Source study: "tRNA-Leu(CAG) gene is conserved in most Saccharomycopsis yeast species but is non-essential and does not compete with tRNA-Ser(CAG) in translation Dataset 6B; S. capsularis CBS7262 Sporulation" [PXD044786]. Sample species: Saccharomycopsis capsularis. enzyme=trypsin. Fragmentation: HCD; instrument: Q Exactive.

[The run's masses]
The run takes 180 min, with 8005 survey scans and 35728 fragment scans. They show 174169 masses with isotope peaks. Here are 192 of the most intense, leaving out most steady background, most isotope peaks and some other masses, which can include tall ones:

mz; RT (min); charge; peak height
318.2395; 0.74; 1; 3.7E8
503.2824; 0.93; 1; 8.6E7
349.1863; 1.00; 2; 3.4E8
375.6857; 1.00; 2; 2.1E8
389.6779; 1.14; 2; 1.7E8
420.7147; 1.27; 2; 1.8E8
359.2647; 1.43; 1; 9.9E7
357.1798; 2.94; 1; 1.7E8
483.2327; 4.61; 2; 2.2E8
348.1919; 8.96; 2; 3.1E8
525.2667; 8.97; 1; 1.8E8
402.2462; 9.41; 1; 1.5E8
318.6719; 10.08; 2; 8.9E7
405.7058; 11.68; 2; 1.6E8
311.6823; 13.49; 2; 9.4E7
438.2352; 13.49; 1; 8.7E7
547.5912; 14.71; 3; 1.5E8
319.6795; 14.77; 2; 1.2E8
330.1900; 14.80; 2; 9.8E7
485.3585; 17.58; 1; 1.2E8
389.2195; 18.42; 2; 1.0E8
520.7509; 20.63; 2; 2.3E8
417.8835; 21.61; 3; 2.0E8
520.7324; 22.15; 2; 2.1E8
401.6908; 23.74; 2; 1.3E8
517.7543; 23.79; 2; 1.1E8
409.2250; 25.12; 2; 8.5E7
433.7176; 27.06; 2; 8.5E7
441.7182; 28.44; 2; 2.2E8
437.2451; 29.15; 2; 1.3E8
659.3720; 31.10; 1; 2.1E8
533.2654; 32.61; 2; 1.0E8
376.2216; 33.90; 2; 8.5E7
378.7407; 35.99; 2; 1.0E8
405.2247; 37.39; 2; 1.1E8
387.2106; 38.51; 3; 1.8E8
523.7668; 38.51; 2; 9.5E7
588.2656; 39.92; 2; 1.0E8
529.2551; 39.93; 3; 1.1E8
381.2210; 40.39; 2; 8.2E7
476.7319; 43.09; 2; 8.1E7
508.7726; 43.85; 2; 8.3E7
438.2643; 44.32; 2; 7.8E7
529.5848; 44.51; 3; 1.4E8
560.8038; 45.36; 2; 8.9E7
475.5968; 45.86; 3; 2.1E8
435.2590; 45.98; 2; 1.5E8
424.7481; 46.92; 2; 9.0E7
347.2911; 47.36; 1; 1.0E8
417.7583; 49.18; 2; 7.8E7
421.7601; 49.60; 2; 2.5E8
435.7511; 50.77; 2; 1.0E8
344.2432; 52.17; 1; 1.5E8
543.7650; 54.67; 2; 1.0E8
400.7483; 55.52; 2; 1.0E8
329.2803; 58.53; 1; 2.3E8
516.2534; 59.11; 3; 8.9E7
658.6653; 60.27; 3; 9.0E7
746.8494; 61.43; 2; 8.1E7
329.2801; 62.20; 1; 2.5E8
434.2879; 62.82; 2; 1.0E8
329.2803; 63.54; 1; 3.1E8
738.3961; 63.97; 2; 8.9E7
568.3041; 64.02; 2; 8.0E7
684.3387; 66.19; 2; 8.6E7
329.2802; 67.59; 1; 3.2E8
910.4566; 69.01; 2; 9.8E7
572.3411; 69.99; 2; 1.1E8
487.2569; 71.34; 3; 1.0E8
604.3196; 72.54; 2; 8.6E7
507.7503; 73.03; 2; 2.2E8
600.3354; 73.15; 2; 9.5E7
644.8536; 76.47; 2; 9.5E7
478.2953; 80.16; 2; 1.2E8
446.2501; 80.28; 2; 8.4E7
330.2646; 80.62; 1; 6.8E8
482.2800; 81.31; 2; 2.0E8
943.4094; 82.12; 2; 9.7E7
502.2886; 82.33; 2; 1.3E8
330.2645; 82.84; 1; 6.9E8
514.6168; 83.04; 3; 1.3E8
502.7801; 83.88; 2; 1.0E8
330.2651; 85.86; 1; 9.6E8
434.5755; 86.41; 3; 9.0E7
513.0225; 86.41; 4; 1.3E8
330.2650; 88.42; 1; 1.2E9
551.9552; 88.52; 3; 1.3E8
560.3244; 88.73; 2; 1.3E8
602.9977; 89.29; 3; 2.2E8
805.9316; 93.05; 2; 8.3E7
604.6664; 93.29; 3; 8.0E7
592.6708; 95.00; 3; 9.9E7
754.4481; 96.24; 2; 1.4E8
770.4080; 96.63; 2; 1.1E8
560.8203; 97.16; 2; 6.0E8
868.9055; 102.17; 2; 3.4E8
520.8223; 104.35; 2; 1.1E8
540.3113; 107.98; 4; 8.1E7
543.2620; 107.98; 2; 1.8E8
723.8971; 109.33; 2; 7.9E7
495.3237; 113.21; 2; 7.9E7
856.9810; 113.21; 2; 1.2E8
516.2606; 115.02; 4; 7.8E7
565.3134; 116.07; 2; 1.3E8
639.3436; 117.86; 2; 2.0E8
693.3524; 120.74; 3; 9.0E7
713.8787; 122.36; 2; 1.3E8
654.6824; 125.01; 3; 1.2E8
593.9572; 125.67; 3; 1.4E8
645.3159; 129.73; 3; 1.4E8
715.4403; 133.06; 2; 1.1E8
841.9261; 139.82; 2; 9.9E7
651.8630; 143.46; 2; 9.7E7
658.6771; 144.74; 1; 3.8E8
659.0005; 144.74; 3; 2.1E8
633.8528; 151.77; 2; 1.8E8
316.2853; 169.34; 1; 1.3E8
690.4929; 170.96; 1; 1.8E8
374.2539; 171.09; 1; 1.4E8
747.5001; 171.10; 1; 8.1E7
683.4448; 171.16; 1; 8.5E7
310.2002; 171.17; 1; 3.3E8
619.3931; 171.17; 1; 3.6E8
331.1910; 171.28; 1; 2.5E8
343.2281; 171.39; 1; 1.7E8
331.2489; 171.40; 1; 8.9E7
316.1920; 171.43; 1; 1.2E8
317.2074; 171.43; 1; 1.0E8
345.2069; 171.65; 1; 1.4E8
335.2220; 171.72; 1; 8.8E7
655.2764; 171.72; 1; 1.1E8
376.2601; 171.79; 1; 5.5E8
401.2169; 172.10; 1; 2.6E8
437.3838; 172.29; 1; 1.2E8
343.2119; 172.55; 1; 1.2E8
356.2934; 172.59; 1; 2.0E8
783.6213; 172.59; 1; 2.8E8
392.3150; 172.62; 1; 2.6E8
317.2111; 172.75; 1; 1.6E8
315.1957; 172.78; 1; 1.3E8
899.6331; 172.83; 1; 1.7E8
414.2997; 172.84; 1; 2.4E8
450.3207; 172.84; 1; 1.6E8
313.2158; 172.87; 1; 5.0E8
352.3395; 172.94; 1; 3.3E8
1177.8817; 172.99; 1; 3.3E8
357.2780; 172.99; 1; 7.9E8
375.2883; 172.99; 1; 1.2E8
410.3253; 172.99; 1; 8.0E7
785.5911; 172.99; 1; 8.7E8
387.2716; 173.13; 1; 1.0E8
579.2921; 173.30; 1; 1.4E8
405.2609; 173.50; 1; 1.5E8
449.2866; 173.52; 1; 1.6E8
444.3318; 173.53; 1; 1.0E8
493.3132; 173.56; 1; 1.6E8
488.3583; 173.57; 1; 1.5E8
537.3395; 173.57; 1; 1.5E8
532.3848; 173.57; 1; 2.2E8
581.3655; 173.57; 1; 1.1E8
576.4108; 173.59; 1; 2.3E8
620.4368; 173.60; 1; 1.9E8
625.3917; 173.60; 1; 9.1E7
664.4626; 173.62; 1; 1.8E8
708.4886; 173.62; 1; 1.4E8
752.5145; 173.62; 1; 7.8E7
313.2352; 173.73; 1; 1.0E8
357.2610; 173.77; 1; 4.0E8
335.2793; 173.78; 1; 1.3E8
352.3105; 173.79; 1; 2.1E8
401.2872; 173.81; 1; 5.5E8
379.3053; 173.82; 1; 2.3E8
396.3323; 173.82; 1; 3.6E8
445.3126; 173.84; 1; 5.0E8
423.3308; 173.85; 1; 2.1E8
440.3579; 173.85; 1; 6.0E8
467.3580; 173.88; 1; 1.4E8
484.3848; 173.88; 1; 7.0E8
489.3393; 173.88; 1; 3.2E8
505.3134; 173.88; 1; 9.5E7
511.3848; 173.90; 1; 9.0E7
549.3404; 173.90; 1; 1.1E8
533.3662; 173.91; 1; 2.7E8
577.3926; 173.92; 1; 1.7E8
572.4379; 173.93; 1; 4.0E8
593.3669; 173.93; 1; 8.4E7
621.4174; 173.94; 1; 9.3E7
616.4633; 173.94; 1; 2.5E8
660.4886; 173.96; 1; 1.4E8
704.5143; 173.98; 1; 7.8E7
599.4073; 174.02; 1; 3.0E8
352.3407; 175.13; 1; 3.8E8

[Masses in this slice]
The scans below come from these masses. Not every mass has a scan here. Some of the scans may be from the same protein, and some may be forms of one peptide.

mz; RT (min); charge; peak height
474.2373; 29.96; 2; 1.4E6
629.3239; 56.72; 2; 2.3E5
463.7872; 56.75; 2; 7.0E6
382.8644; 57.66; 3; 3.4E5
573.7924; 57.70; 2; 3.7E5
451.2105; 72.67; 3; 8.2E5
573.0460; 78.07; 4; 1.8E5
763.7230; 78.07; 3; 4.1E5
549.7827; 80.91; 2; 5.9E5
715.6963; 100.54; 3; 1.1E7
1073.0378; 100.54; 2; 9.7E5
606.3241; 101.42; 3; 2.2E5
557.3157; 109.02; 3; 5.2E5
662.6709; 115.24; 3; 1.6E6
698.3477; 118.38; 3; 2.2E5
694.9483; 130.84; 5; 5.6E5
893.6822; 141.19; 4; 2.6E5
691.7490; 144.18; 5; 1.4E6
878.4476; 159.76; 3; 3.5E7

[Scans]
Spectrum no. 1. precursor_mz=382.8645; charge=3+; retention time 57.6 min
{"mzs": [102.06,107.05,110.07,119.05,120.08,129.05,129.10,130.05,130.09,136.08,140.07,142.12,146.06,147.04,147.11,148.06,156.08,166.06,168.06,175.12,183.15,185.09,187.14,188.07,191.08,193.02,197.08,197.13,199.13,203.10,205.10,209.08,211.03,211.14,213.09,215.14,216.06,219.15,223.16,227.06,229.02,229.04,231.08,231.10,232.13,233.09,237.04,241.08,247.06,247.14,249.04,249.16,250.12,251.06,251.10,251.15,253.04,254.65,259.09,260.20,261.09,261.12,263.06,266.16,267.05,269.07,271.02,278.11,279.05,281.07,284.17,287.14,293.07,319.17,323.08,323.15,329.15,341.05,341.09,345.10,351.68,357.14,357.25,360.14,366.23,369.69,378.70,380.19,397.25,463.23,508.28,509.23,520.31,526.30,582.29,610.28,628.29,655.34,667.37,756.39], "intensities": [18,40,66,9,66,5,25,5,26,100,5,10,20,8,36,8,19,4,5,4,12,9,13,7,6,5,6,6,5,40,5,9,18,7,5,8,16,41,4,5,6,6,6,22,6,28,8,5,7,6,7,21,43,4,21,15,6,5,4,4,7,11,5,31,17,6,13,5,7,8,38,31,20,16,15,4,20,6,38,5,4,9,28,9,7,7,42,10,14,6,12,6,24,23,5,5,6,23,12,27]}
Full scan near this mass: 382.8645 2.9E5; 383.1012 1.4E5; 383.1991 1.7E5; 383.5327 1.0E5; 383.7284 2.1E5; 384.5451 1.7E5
Match: NYITEELHK
Chance of being right: 99%
Next best: none
Protein: arginine--tRNA ligase (DASC09_018230, A0AAV5QK22, Saccharomycopsis crataegensis)
Marked peaks: immonium E 102.06, immonium H 110.07, y1-H2O 129.10, y1-NH3 130.09, immonium Y 136.08, y1 147.11, y3 2+ 199.13, a2 250.12, y4-H2O 2+ 254.65, b2-NH3 261.09, y2-H2O 266.16, b2 278.11, y2 284.17, y5-H2O 2+ 319.17, int(TEE) 360.14, y6-H2O 2+ 369.69, y6 2+ 378.70, int(ELH) 380.19, y3 397.25, y4-H2O 508.28, int(EELH) 509.23, y4 526.30, y5 655.34, y6 756.39

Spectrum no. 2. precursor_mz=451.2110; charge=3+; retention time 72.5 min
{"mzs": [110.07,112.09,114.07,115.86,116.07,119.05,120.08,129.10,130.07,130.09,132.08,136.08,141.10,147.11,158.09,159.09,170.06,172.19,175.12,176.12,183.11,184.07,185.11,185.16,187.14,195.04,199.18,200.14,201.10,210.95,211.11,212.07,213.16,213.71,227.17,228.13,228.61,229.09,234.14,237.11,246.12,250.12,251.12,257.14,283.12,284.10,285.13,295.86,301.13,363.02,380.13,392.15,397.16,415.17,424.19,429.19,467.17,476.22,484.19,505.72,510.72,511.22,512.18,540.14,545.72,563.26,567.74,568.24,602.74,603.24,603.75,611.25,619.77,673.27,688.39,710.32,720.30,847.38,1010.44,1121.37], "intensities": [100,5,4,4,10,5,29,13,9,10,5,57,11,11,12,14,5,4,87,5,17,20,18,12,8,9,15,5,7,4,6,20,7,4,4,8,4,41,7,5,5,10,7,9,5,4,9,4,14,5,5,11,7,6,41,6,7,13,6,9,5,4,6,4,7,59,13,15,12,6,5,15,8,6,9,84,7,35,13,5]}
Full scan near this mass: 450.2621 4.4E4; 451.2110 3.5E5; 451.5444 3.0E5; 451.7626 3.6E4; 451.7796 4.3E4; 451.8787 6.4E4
Match: INNYHFSWDR
Chance of being right: 99%
Next best: none
Protein: arginine--tRNA ligase (DASC09_018230, A0AAV5QK22, Saccharomycopsis crataegensis)
Marked peaks: immonium H 110.07, immonium R-NH3 112.09, immonium F 120.08, immonium Y 136.08, y1-NH3 158.09, immonium W 159.09, y1 175.12, a2 200.14, int(NN-CO) 201.10, b2-NH3 211.11, b2 228.13, int(NN) 229.09, int(HF-CO) 257.14, int(HF) 285.13, int(YH) 301.13, int(NNY) 392.15, int(NYH) 415.17, y6 2+ 424.19, y3 476.22, y7 2+ 505.72, y4 563.26, y9-NH3 2+ 611.25, y9 2+ 619.77, y5 710.32, y6 847.38, y7 1010.44

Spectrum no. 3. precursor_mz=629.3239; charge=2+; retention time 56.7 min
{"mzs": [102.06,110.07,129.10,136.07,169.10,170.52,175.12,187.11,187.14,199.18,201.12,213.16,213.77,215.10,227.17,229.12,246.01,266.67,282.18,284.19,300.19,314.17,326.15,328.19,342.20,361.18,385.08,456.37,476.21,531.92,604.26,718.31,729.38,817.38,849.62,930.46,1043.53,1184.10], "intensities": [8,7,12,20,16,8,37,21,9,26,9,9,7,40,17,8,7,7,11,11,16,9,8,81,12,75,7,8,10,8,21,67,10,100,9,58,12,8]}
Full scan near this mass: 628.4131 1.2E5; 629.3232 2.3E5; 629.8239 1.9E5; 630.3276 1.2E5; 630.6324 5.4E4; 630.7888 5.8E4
Match: VIDLVEYVAKA with a calcium ion in place of two protons (+37.947 Da); the site is not settled
Chance of being right: 40%
Next best: none
Protein: Glyceraldehyde-3-phosphate dehydrogenase (DASC09_001690, A0AAV5QDP2, Saccharomycopsis crataegensis), if the peptide is right
Marked peaks: immonium Y 136.07, y2-NH3 201.12, b2 213.16, int(ID) 229.12, a3 300.19, b3 328.19, int(IDL) 342.20, y6 718.31, y7 817.38, y8 930.46

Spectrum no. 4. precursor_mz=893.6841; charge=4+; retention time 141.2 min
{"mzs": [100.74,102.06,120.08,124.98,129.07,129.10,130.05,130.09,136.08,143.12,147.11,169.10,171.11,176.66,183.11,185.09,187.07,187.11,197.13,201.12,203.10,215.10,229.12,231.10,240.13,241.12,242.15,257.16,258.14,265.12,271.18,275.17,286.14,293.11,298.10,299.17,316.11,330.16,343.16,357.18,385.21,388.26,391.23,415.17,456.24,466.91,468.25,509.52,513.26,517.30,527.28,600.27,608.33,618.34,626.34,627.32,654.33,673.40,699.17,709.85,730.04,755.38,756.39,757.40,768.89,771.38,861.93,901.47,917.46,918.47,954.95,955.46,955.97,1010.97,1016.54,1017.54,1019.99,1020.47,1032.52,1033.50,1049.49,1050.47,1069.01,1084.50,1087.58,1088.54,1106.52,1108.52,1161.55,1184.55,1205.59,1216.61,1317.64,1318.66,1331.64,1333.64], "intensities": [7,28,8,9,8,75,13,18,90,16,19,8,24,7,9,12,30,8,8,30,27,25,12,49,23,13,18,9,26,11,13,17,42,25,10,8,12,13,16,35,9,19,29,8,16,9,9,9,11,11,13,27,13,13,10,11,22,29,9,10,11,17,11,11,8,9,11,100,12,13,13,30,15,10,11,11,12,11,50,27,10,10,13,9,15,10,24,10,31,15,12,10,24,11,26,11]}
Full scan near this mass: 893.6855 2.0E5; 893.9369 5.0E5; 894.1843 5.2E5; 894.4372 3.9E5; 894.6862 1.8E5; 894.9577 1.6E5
Match: KLGLDETYEGVTEVEGEYELTEAVEDGPKPFK
Chance of being right: 90%
Next best: none
Protein: Ribosomal 60S subunit protein L5 (DASC09_039650, A0AAV5QNY9, Saccharomycopsis crataegensis)
Marked peaks: immonium E 102.06, immonium F 120.08, y1-H2O 129.10, y1-NH3 130.09, immonium Y 136.08, y1 147.11, int(GVT-H2O) 240.13, int(GVT) 258.14, int(EGE-H2O) 298.10, int(EGE) 316.11, int(VTE) 330.16, y3 391.23, y6 673.40, b7 757.40, y14-H2O 2+ 771.38, y15 2+ 861.93, y8 917.46, y8 iso1 918.47, y17 2+ 954.95, y18-NH3 2+ 1010.97, y9 1016.54, y9 iso1 1017.54, b9 1049.49, y19 2+ 1069.01, y10 1087.58, b10 1106.52, b11 1205.59, y11 1216.61, y24-H2O 2+ 1317.64

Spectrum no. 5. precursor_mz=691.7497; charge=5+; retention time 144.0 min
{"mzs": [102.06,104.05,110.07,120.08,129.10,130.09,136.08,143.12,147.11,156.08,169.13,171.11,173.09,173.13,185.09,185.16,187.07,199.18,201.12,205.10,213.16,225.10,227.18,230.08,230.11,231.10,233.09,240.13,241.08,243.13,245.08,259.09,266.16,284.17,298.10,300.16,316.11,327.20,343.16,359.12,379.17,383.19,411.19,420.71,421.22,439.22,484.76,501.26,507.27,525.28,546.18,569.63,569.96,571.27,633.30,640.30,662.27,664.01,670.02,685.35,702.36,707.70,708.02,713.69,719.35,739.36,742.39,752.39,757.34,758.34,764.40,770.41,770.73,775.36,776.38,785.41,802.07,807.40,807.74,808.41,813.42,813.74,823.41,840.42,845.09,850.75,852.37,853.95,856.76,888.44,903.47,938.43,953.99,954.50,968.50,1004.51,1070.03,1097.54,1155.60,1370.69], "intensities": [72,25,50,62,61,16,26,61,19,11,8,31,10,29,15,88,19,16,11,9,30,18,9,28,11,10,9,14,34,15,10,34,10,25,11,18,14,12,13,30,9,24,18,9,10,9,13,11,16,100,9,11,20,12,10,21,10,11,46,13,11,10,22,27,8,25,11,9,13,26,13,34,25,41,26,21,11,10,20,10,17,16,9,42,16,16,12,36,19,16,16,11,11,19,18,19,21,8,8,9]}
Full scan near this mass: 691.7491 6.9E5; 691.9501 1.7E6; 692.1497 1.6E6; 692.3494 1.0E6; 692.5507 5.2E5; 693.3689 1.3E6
Match: VINDEFGIEEGLMTTVHSITATQKTVDGPSHK
Chance of being right: 99%
Next best: none
Protein: Glyceraldehyde-3-phosphate dehydrogenase (DASC09_001690, A0AAV5QDP2, Saccharomycopsis crataegensis)
Marked peaks: immonium E 102.06, immonium M 104.05, immonium H 110.07, immonium F 120.08, y1-H2O 129.10, y1-NH3 130.09, int(GI-CO) 143.12, y1 147.11, int(GI) 171.11, int(TA) 173.09, int(TV-CO) 173.13, int(PS) 185.09, a2 185.16, int(EG) 187.07, int(TV) 201.12, int(MT-CO) 205.10, b2 213.16, int(HS) 225.10, int(ND) 230.08, int(TQ) 230.11, int(EE-CO) 231.10, int(MT) 233.09, int(EE-H2O) 241.08, int(IE) 243.13, int(DE) 245.08, int(EE) 259.09, y2-H2O 266.16, y2 284.17, int(EEG-H2O) 298.10, int(GIE) 300.16, int(EEG) 316.11, b3 327.20, int(IND) 343.16, int(NDE) 359.12, int(GPSH) 379.17, y8 2+ 420.71, y9 2+ 484.76, y5-H2O 507.27, y5 525.28, y16 3+ 569.63, y16 3+ iso1 569.96, b5 571.27, y6 640.30, y19 3+ 670.02, y13 2+ 685.35, y20 3+ 713.69, y7 739.36, b7-H2O 757.34, b7-NH3 758.34, y22 3+ 770.41, b7 775.36, y15 2+ 785.41, y23 3+ 813.42, y8 840.42, y16 2+ 853.95, b8 888.44, y17 2+ 903.47, y18 2+ 953.99, y9 968.50, y19 2+ 1004.51, y20 2+ 1070.03

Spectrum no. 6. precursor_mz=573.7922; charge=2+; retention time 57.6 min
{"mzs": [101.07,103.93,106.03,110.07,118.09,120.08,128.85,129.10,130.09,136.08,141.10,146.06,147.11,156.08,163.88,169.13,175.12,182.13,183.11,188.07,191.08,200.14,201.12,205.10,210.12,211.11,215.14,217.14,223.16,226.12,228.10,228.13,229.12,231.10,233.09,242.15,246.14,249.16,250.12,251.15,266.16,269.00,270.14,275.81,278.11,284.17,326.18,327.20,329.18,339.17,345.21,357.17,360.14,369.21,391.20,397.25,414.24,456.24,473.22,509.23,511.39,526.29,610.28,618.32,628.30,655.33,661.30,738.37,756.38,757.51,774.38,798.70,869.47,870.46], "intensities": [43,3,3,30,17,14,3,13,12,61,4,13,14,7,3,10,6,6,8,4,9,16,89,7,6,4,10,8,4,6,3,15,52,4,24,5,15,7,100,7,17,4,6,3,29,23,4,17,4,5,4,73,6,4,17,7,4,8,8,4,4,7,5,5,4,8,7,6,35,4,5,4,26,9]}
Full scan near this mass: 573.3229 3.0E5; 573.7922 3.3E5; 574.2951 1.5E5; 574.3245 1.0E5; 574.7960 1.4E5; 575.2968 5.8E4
Same neutral mass as scan 1, in a different charge state and at about the same time. Shared peaks include scan 1's b2, y1, y2, y3, y4, y5 and y6.
Match: NYITEELHK
Chance of being right: 99%
Next best: none
Protein: arginine--tRNA ligase (DASC09_018230, A0AAV5QK22, Saccharomycopsis crataegensis)
Marked peaks: immonium H 110.07, y1-H2O 129.10, y1-NH3 130.09, immonium Y 136.08, y1 147.11, a2 250.12, y2-H2O 266.16, b2 278.11, y2 284.17, int(TEE) 360.14, b3 391.20, y3 397.25, int(ITEE) 473.22, int(EELH) 509.23, y4 526.29, y5 655.33, y6-H2O 738.37, y6 756.38, y7 869.47

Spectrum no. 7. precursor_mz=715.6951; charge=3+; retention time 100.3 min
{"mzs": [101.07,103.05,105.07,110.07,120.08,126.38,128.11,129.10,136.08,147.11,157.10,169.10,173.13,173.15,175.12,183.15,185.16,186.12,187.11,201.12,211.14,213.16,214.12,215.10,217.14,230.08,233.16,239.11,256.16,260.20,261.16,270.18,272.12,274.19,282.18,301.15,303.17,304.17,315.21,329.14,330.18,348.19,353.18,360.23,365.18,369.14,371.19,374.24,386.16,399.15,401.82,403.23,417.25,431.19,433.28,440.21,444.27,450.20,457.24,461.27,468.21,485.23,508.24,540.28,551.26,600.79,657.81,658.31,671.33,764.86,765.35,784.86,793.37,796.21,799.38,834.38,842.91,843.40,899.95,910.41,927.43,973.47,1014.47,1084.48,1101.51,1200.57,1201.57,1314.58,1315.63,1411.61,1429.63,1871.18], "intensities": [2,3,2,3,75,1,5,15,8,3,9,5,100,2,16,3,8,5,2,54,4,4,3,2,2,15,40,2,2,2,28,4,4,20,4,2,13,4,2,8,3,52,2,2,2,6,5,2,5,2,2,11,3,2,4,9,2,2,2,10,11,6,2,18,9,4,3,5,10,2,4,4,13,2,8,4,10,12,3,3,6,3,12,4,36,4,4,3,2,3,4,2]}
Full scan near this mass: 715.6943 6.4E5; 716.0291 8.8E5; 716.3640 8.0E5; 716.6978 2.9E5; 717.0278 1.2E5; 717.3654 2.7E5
Match: SIFIVGVDNVSSQQMHEVR
Chance of being right: 99%
Next best: none
Protein: 60S acidic ribosomal protein P0 (DASC09_061210, A0AAV5QWH3, Saccharomycopsis crataegensis)
Marked peaks: immonium Q 101.07, immonium H 110.07, immonium F 120.08, int(VG-CO) 129.10, int(VG) 157.10, int(VS-H2O) 169.10, a2 173.13, y1 175.12, int(IV-CO) 185.16, int(NV-CO) 186.12, int(VS) 187.11, b2 201.12, int(IV) 213.16, int(NV) 214.12, int(VD) 215.10, int(DN) 230.08, int(IF-CO) 233.16, int(VGV) 256.16, int(IF) 261.16, int(IVG) 270.18, int(GVD) 272.12, y2 274.19, int(NVS) 301.15, int(VDN) 329.14, b3-H2O 330.18, b3 348.19, int(FIV) 360.23, int(VGVD) 371.19, int(IFI) 374.24, int(GVDN) 386.16, y3 403.23, int(FIVG) 417.25, a4 433.28, b4 461.27, y4 540.28, y9 2+ 551.26, y10 2+ 600.79, y11 2+ 657.81, y5 671.33, y13 2+ 764.86, y14-NH3 2+ 784.86, y14 2+ 793.37, y6 799.38, y15-NH3 2+ 834.38, y15 2+ 842.91, y15 2+ iso1 843.40, y7-NH3 910.41, y7 927.43, y8 1014.47, y9-NH3 1084.48, y9 1101.51, y10 1200.57, y10 iso1 1201.57, y12-H2O 1411.61, y12 1429.63

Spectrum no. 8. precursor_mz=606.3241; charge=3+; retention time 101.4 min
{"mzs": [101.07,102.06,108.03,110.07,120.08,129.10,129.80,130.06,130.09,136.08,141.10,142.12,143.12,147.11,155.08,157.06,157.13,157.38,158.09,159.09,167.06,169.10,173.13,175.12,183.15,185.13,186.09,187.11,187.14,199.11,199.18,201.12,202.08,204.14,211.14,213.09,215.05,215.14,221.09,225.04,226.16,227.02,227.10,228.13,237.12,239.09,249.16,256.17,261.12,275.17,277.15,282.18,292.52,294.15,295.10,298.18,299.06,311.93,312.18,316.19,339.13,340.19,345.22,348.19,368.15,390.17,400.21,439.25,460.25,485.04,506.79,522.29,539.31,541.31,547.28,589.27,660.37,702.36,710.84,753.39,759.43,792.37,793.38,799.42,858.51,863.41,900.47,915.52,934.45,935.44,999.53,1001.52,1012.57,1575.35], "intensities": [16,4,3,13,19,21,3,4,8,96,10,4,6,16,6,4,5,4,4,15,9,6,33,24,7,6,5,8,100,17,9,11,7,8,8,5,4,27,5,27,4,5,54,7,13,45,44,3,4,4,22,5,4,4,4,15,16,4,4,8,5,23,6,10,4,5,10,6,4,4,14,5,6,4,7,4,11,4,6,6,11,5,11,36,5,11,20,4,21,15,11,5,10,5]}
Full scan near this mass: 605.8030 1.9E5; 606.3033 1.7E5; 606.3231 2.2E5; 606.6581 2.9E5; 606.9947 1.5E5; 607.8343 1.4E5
Match: TLTYPEIVTPYNIHR
Chance of being right: 99%
Next best: none
Protein: DNA-directed RNA polymerase subunit (DASC09_023300, A0AAV5QJ78, Saccharomycopsis crataegensis)
Marked peaks: immonium E 102.06, immonium H 110.07, immonium Y 136.08, y1-NH3 158.09, y1 175.12, a2 187.14, b2 215.14, b3-H2O 298.18, y2 312.18, b3 316.19, int(PEI) 340.19, int(YPE) 390.17, y6 2+ 400.21, int(PEIV) 439.25, y4 539.31, y5 702.36, y6 799.42, y7 900.47, y8 999.53

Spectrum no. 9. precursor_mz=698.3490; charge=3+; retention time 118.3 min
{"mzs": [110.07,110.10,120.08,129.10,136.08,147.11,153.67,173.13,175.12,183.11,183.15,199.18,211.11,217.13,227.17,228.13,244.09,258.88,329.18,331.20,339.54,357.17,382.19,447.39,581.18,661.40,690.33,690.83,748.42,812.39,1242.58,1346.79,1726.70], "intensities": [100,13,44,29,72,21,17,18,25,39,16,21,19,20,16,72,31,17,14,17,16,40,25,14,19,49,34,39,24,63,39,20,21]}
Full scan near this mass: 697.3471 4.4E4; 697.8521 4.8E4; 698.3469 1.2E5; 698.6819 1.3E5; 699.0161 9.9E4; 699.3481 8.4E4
Match: LNELPFHSEDYSPLLYR
Chance of being right: 99%
Next best: none
Protein: Vacuolar transporter chaperone (DASC09_056910, A0AAV5QTX1, Saccharomycopsis crataegensis)
Marked peaks: immonium H 110.07, immonium F 120.08, immonium Y 136.08, y1 175.12, int(LL-CO) 199.18, b2-NH3 211.11, int(LL) 227.17, b2 228.13, int(NE) 244.09, a3 329.18, y5 2+ 331.20, b3 357.17, int(PFH) 382.19, y5 661.40, y11 2+ 690.33, y11 2+ iso1 690.83, y6 748.42, y13 2+ 812.39, y10 1242.58

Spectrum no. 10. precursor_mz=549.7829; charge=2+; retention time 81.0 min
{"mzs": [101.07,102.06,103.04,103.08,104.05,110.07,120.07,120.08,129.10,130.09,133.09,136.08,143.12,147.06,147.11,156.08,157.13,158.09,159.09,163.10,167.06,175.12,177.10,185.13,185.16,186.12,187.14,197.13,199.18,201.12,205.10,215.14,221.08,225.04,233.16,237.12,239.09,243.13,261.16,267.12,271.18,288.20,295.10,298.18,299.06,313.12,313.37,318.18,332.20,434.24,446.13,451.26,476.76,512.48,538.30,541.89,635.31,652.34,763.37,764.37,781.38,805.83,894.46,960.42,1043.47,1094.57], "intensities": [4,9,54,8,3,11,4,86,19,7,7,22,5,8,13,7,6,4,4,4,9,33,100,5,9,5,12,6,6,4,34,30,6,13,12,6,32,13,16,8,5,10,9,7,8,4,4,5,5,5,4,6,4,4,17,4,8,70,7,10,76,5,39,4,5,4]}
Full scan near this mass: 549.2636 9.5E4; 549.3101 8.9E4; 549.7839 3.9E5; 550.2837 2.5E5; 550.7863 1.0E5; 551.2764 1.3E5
Match: GFIENSYLR
Chance of being right: 99%
Next best: none
Protein: DNA-directed RNA polymerase subunit (DASC09_023300, A0AAV5QJ78, Saccharomycopsis crataegensis)
Marked peaks: immonium E 102.06, immonium F 120.08, immonium Y 136.08, y1-NH3 158.09, y1 175.12, a2 177.10, b2 205.10, int(IE-CO) 215.14, int(FI-CO) 233.16, int(IE) 243.13, int(FI) 261.16, y2-NH3 271.18, y2 288.20, b3 318.18, y3-NH3 434.24, y3 451.26, y4 538.30, y5-NH3 635.31, y5 652.34, y6-H2O 763.37, y6 781.38, y7 894.46

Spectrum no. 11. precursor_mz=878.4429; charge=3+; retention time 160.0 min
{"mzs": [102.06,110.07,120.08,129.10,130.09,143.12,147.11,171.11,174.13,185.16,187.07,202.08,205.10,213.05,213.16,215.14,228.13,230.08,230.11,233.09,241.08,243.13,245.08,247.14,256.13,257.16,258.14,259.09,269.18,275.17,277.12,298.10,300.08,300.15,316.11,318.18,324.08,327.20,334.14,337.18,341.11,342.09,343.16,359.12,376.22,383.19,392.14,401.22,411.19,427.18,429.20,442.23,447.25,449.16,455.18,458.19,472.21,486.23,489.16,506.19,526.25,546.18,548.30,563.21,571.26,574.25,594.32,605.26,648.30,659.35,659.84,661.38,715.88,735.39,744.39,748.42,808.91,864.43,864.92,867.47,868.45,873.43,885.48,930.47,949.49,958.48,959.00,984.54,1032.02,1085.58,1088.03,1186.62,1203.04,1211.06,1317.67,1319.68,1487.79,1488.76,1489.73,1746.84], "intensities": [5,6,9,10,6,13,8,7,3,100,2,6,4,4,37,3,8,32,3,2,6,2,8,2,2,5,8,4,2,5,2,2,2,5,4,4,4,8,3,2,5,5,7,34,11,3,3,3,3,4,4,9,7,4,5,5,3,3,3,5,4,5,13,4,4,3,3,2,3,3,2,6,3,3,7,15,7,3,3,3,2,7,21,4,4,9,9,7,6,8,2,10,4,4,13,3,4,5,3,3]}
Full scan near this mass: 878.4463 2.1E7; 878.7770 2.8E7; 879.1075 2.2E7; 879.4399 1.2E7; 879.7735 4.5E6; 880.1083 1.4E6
Against scan 5, the neutral mass is about 821.41 Da lighter. Shared peaks include scan 5's b2, b3, b5 and y1.
Match: VINDEFGIEEGLMTTVHSITATQK
Chance of being right: 99%
Next best: none
Protein: Glyceraldehyde-3-phosphate dehydrogenase (DASC09_001690, A0AAV5QDP2, Saccharomycopsis crataegensis)
Marked peaks: immonium E 102.06, immonium H 110.07, immonium F 120.08, y1-H2O 129.10, y1-NH3 130.09, int(GI-CO) 143.12, y1 147.11, int(GI) 171.11, a2 185.16, int(EG) 187.07, int(ND-CO) 202.08, int(FG) 205.10, b2 213.16, int(IT) 215.14, int(IN) 228.13, int(ND) 230.08, int(TQ) 230.11, int(MT) 233.09, int(EE-H2O) 241.08, int(IE) 243.13, int(DE) 245.08, y2-H2O 257.16, y2-NH3 258.14, int(EE) 259.09, y2 275.17, int(EEG-H2O) 298.10, int(GIE) 300.15, int(EEG) 316.11, int(FGI) 318.18, b3 327.20, int(EFG) 334.14, int(NDE-H2O) 341.11, int(IND) 343.16, int(NDE) 359.12, y3 376.22, int(DEF) 392.14, int(GIEE) 429.20, b4 442.23, y4 447.25, int(DEFG) 449.16, int(NDEF) 506.19, y5 548.30, b5 571.26, y12 2+ 659.35, y6 661.38, y13 2+ 715.88, y14-H2O 2+ 735.39, y14 2+ 744.39, y7 748.42, y15 2+ 808.91, y16-H2O 2+ 864.43, y16-NH3 2+ 864.92, y8-H2O 867.47, y8-NH3 868.45, y16 2+ 873.43, y8 885.48, y18-H2O 2+ 949.49, y18 2+ 958.48, y9 984.54, y19 2+ 1032.02, y10 1085.58, y20-NH3 2+ 1088.03, y11 1186.62, y22 2+ 1211.06, y12 1317.67, y14 1487.79

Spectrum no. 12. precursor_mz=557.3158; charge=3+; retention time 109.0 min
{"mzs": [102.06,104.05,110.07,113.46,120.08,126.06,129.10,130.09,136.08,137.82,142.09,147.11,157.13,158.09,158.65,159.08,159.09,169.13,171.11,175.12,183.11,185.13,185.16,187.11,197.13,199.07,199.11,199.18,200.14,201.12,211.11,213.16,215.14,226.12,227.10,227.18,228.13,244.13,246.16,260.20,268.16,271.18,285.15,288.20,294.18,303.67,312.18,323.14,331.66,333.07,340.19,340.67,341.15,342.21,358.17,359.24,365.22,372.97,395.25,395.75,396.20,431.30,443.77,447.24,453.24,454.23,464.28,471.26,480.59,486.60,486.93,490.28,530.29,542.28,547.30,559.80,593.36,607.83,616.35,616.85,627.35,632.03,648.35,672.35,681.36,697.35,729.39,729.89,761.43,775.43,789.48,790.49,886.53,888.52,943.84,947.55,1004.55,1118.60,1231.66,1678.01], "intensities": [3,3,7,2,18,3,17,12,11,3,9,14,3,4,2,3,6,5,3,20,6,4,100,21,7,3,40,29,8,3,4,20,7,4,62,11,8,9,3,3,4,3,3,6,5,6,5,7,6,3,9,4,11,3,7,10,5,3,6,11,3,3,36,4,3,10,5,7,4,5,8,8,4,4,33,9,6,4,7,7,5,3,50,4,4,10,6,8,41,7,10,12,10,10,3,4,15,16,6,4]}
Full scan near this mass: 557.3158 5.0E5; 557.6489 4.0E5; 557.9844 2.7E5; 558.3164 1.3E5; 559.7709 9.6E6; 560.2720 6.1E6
Match: no confident match

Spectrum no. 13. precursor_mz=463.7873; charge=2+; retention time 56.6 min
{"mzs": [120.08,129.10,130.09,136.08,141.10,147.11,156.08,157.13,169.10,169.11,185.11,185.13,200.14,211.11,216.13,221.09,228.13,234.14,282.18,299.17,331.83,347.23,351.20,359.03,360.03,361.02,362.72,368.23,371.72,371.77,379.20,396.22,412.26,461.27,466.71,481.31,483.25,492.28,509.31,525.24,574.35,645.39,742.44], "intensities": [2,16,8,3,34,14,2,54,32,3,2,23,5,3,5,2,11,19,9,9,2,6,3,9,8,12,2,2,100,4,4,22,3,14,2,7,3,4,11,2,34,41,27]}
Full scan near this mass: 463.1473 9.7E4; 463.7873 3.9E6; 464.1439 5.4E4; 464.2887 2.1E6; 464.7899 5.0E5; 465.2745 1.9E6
Match: LAPALNISK
Chance of being right: 99%
Next best: none
Protein: Ornithine aminotransferase (DASC09_019330, A0AAV5QID6, Saccharomycopsis crataegensis)
Marked peaks: y1-H2O 129.10, y1-NH3 130.09, int(AP-CO) 141.10, y1 147.11, a2 157.13, int(AP) 169.10, b2 185.13, int(LN-CO) 200.14, y2-H2O 216.13, int(LN) 228.13, y2 234.14, b3 282.18, int(ALN) 299.17, y3 347.23, y7-H2O 2+ 362.72, y7 2+ 371.72, int(PALN) 396.22, int(ALNI) 412.26, y4 461.27, int(PALNI) 509.31, y5 574.35, y6 645.39, y7 742.44

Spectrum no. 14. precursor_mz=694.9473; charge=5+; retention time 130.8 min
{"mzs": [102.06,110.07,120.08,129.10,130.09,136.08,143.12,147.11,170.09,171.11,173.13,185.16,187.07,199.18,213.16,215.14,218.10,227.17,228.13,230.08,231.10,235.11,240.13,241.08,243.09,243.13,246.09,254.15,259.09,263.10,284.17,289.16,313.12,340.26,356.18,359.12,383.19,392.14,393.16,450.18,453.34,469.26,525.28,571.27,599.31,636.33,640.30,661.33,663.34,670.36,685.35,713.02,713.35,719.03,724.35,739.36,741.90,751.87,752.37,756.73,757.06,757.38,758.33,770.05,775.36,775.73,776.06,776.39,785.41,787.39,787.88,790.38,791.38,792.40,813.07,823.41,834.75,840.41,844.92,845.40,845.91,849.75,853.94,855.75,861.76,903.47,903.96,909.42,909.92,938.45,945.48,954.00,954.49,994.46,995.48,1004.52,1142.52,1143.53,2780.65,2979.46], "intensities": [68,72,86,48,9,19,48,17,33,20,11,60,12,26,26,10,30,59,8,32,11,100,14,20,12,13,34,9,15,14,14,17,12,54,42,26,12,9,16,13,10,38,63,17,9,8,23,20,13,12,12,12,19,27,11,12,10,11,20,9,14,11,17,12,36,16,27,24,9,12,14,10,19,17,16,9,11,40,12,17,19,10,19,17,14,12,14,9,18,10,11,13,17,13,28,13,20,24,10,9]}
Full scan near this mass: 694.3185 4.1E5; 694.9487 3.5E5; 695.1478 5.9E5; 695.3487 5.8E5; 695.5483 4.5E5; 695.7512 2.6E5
Compared with scan 5, this peptide measures about 15.99 Da heavier. Shared peaks include scan 5's y7, y8, y13 2+, y15 2+, y16 2+, y17 2+, y18 2+ and y19 2+. Moved by the same mass, divided by the ion's charge: scan 5's y20 3+ to 719.03, y22 3+ to 775.73.
Match: VINDEFGIEEGLM[Oxidation]TTVHSITATQKTVDGPSHK
Chance of being right: 99%
Next best: none
Protein: Glyceraldehyde-3-phosphate dehydrogenase (DASC09_001690, A0AAV5QDP2, Saccharomycopsis crataegensis)
Marked peaks: immonium E 102.06, immonium H 110.07, immonium F 120.08, y1-H2O 129.10, y1-NH3 130.09, y1 147.11, a2 185.16, b2 213.16, y2 284.17, int(NDE) 359.12, int(DEF) 392.14, y5 525.28, b5 571.27, y11 2+ 599.31, y18 3+ 636.33, y6 640.30, y13 2+ 685.35, y20 3+ 719.03, y7 739.36, y14 2+ 741.90, y21 3+ 756.73, y21 3+ iso1 757.06, b7-NH3 758.33, b7 775.36, y22 3+ 775.73, y22 3+ iso1 776.06, y15 2+ 785.41, y8 840.41, y16 2+ 853.94, y24 3+ 861.76, y17 2+ 903.47, y18-NH3 2+ 945.48, y18 2+ 954.00, y18 2+ iso1 954.49, y19 2+ 1004.52

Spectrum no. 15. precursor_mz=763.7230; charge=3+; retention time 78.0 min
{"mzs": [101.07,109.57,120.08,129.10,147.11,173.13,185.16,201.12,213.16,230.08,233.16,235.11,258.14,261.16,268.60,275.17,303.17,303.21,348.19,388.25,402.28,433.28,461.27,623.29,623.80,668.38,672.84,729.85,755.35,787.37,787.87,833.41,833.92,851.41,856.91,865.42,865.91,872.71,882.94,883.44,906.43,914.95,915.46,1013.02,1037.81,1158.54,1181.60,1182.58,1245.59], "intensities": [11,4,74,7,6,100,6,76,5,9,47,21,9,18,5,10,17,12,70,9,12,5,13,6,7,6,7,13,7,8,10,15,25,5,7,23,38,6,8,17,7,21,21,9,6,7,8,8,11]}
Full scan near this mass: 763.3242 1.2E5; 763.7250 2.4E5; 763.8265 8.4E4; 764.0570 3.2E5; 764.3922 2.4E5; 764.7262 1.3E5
Relative to scan 7, the neutral mass is about 144.08 Da heavier. Recurring here: that scan's b2, b3 and b4. Shifted by that mass, divided by the ion's charge: that scan's y9 to 1245.59 (y10 here), y9 2+ to 623.29 (y10 2+ here), y10 2+ to 672.84 (y11 2+ here), y11 2+ to 729.85 (y12 2+ here), y14 2+ to 865.42 (y15 2+ here).
Match: SIFIVGVDNVSSQQM[Oxidation]HEVRK
Chance of being right: 99%
Next best: none
Protein: 60S acidic ribosomal protein P0 (DASC09_061210, A0AAV5QWH3, Saccharomycopsis crataegensis)
Marked peaks: immonium Q 101.07, immonium F 120.08, y1-H2O 129.10, y1 147.11, a2 173.13, int(IV-CO) 185.16, b2 201.12, int(IV) 213.16, int(DN) 230.08, int(IF-CO) 233.16, int(IF) 261.16, y2 303.21, b3 348.19, y3 402.28, a4 433.28, b4 461.27, y10 2+ 623.29, y10 2+ iso1 623.80, y5 668.38, y11 2+ 672.84, y12 2+ 729.85, y13 2+ 787.37, y13 2+ iso1 787.87, y15-CH4SO 2+ 833.41, y15-NH3 2+ 856.91, y15 2+ 865.42, y16-CH4SO 2+ 882.94, y16-NH3 2+ 906.43, y16 2+ 914.95, y10-CH4SO 1181.60, y10 1245.59

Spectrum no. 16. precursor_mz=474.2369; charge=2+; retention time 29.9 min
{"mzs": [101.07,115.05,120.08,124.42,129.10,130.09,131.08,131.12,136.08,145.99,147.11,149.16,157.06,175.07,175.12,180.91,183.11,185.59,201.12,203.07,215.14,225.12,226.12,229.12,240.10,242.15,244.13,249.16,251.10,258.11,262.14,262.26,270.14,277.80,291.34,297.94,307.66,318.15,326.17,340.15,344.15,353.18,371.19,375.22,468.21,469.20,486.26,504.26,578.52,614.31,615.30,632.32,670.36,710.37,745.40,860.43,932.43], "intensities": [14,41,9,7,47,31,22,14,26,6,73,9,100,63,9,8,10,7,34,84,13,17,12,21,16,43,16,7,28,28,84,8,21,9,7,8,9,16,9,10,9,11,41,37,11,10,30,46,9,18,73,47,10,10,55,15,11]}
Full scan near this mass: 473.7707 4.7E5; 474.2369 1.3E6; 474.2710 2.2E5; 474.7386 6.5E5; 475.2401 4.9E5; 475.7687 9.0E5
Match: SDIQEIDK
Chance of being right: 99%
Next best: none
Protein: Autophagy-related protein (DASC09_058130, A0AAV5QVD2, Saccharomycopsis crataegensis)
Marked peaks: immonium Q 101.07, y1-H2O 129.10, y1-NH3 130.09, y1 147.11, a2 175.07, int(DI-CO) 201.12, b2 203.07, int(DI) 229.12, int(QE-H2O) 240.10, int(IQ) 242.15, y2-H2O 244.13, int(QE) 258.11, y2 262.14, y5-H2O 2+ 307.66, int(IQE-H2O) 353.18, int(IQE) 371.19, y3 375.22, y4-H2O 486.26, y4 504.26, y5-H2O 614.31, y5-NH3 615.30, y5 632.32, y6 745.40, y7 860.43

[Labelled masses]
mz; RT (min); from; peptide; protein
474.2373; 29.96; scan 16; SDIQEIDK; Autophagy-related protein (A0AAV5QVD2)
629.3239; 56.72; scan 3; VIDLVEYVAKA plus a calcium ion in place of two protons (+37.947 Da), site not determined (only a guess); Glyceraldehyde-3-phosphate dehydrogenase (A0AAV5QDP2), if the peptide is right
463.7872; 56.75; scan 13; LAPALNISK; Ornithine aminotransferase (A0AAV5QID6)
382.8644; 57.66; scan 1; NYITEELHK; arginine--tRNA ligase (A0AAV5QK22)
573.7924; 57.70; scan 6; NYITEELHK; arginine--tRNA ligase (A0AAV5QK22)
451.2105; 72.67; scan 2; INNYHFSWDR; arginine--tRNA ligase (A0AAV5QK22)
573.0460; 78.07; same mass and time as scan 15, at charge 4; SIFIVGVDNVSSQQM[Oxidation]HEVRK; 60S acidic ribosomal protein P0 (A0AAV5QWH3)
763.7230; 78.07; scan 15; SIFIVGVDNVSSQQM[Oxidation]HEVRK; 60S acidic ribosomal protein P0 (A0AAV5QWH3)
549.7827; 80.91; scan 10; GFIENSYLR; DNA-directed RNA polymerase subunit (A0AAV5QJ78)
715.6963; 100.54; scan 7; SIFIVGVDNVSSQQMHEVR; 60S acidic ribosomal protein P0 (A0AAV5QWH3)
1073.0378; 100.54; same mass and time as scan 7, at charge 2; SIFIVGVDNVSSQQMHEVR; 60S acidic ribosomal protein P0 (A0AAV5QWH3)
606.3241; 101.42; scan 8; TLTYPEIVTPYNIHR; DNA-directed RNA polymerase subunit (A0AAV5QJ78)
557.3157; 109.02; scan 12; unlabelled; -
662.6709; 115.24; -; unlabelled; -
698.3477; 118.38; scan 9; LNELPFHSEDYSPLLYR; Vacuolar transporter chaperone (A0AAV5QTX1)
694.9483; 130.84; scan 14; VINDEFGIEEGLM[Oxidation]TTVHSITATQKTVDGPSHK; Glyceraldehyde-3-phosphate dehydrogenase (A0AAV5QDP2)
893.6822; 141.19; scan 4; KLGLDETYEGVTEVEGEYELTEAVEDGPKPFK; Ribosomal 60S subunit protein L5 (A0AAV5QNY9)
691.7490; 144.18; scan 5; VINDEFGIEEGLMTTVHSITATQKTVDGPSHK; Glyceraldehyde-3-phosphate dehydrogenase (A0AAV5QDP2)
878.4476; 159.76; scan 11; VINDEFGIEEGLMTTVHSITATQK; Glyceraldehyde-3-phosphate dehydrogenase (A0AAV5QDP2)

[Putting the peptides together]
- Scans 1, 2 and 6: 2 peptides of arginine--tRNA ligase (DASC09_018230, A0AAV5QK22, Saccharomycopsis crataegensis). These scans cover residues 37-45 and 470-479 of its 608 residues.
- Scans 5, 11 and 14: 2 peptides of Glyceraldehyde-3-phosphate dehydrogenase (DASC09_001690, A0AAV5QDP2, Saccharomycopsis crataegensis). These scans cover residues 160-191 of its 331 residues. Scan 3 may belong here too.
- Scans 7 and 15: 2 peptides of 60S acidic ribosomal protein P0 (DASC09_061210, A0AAV5QWH3, Saccharomycopsis crataegensis). These scans cover residues 24-43 of its 310 residues.
- Scans 8 and 10: 2 peptides of DNA-directed RNA polymerase subunit (DASC09_023300, A0AAV5QJ78, Saccharomycopsis crataegensis). These scans cover residues 380-394 and 805-813 of its 1744 residues.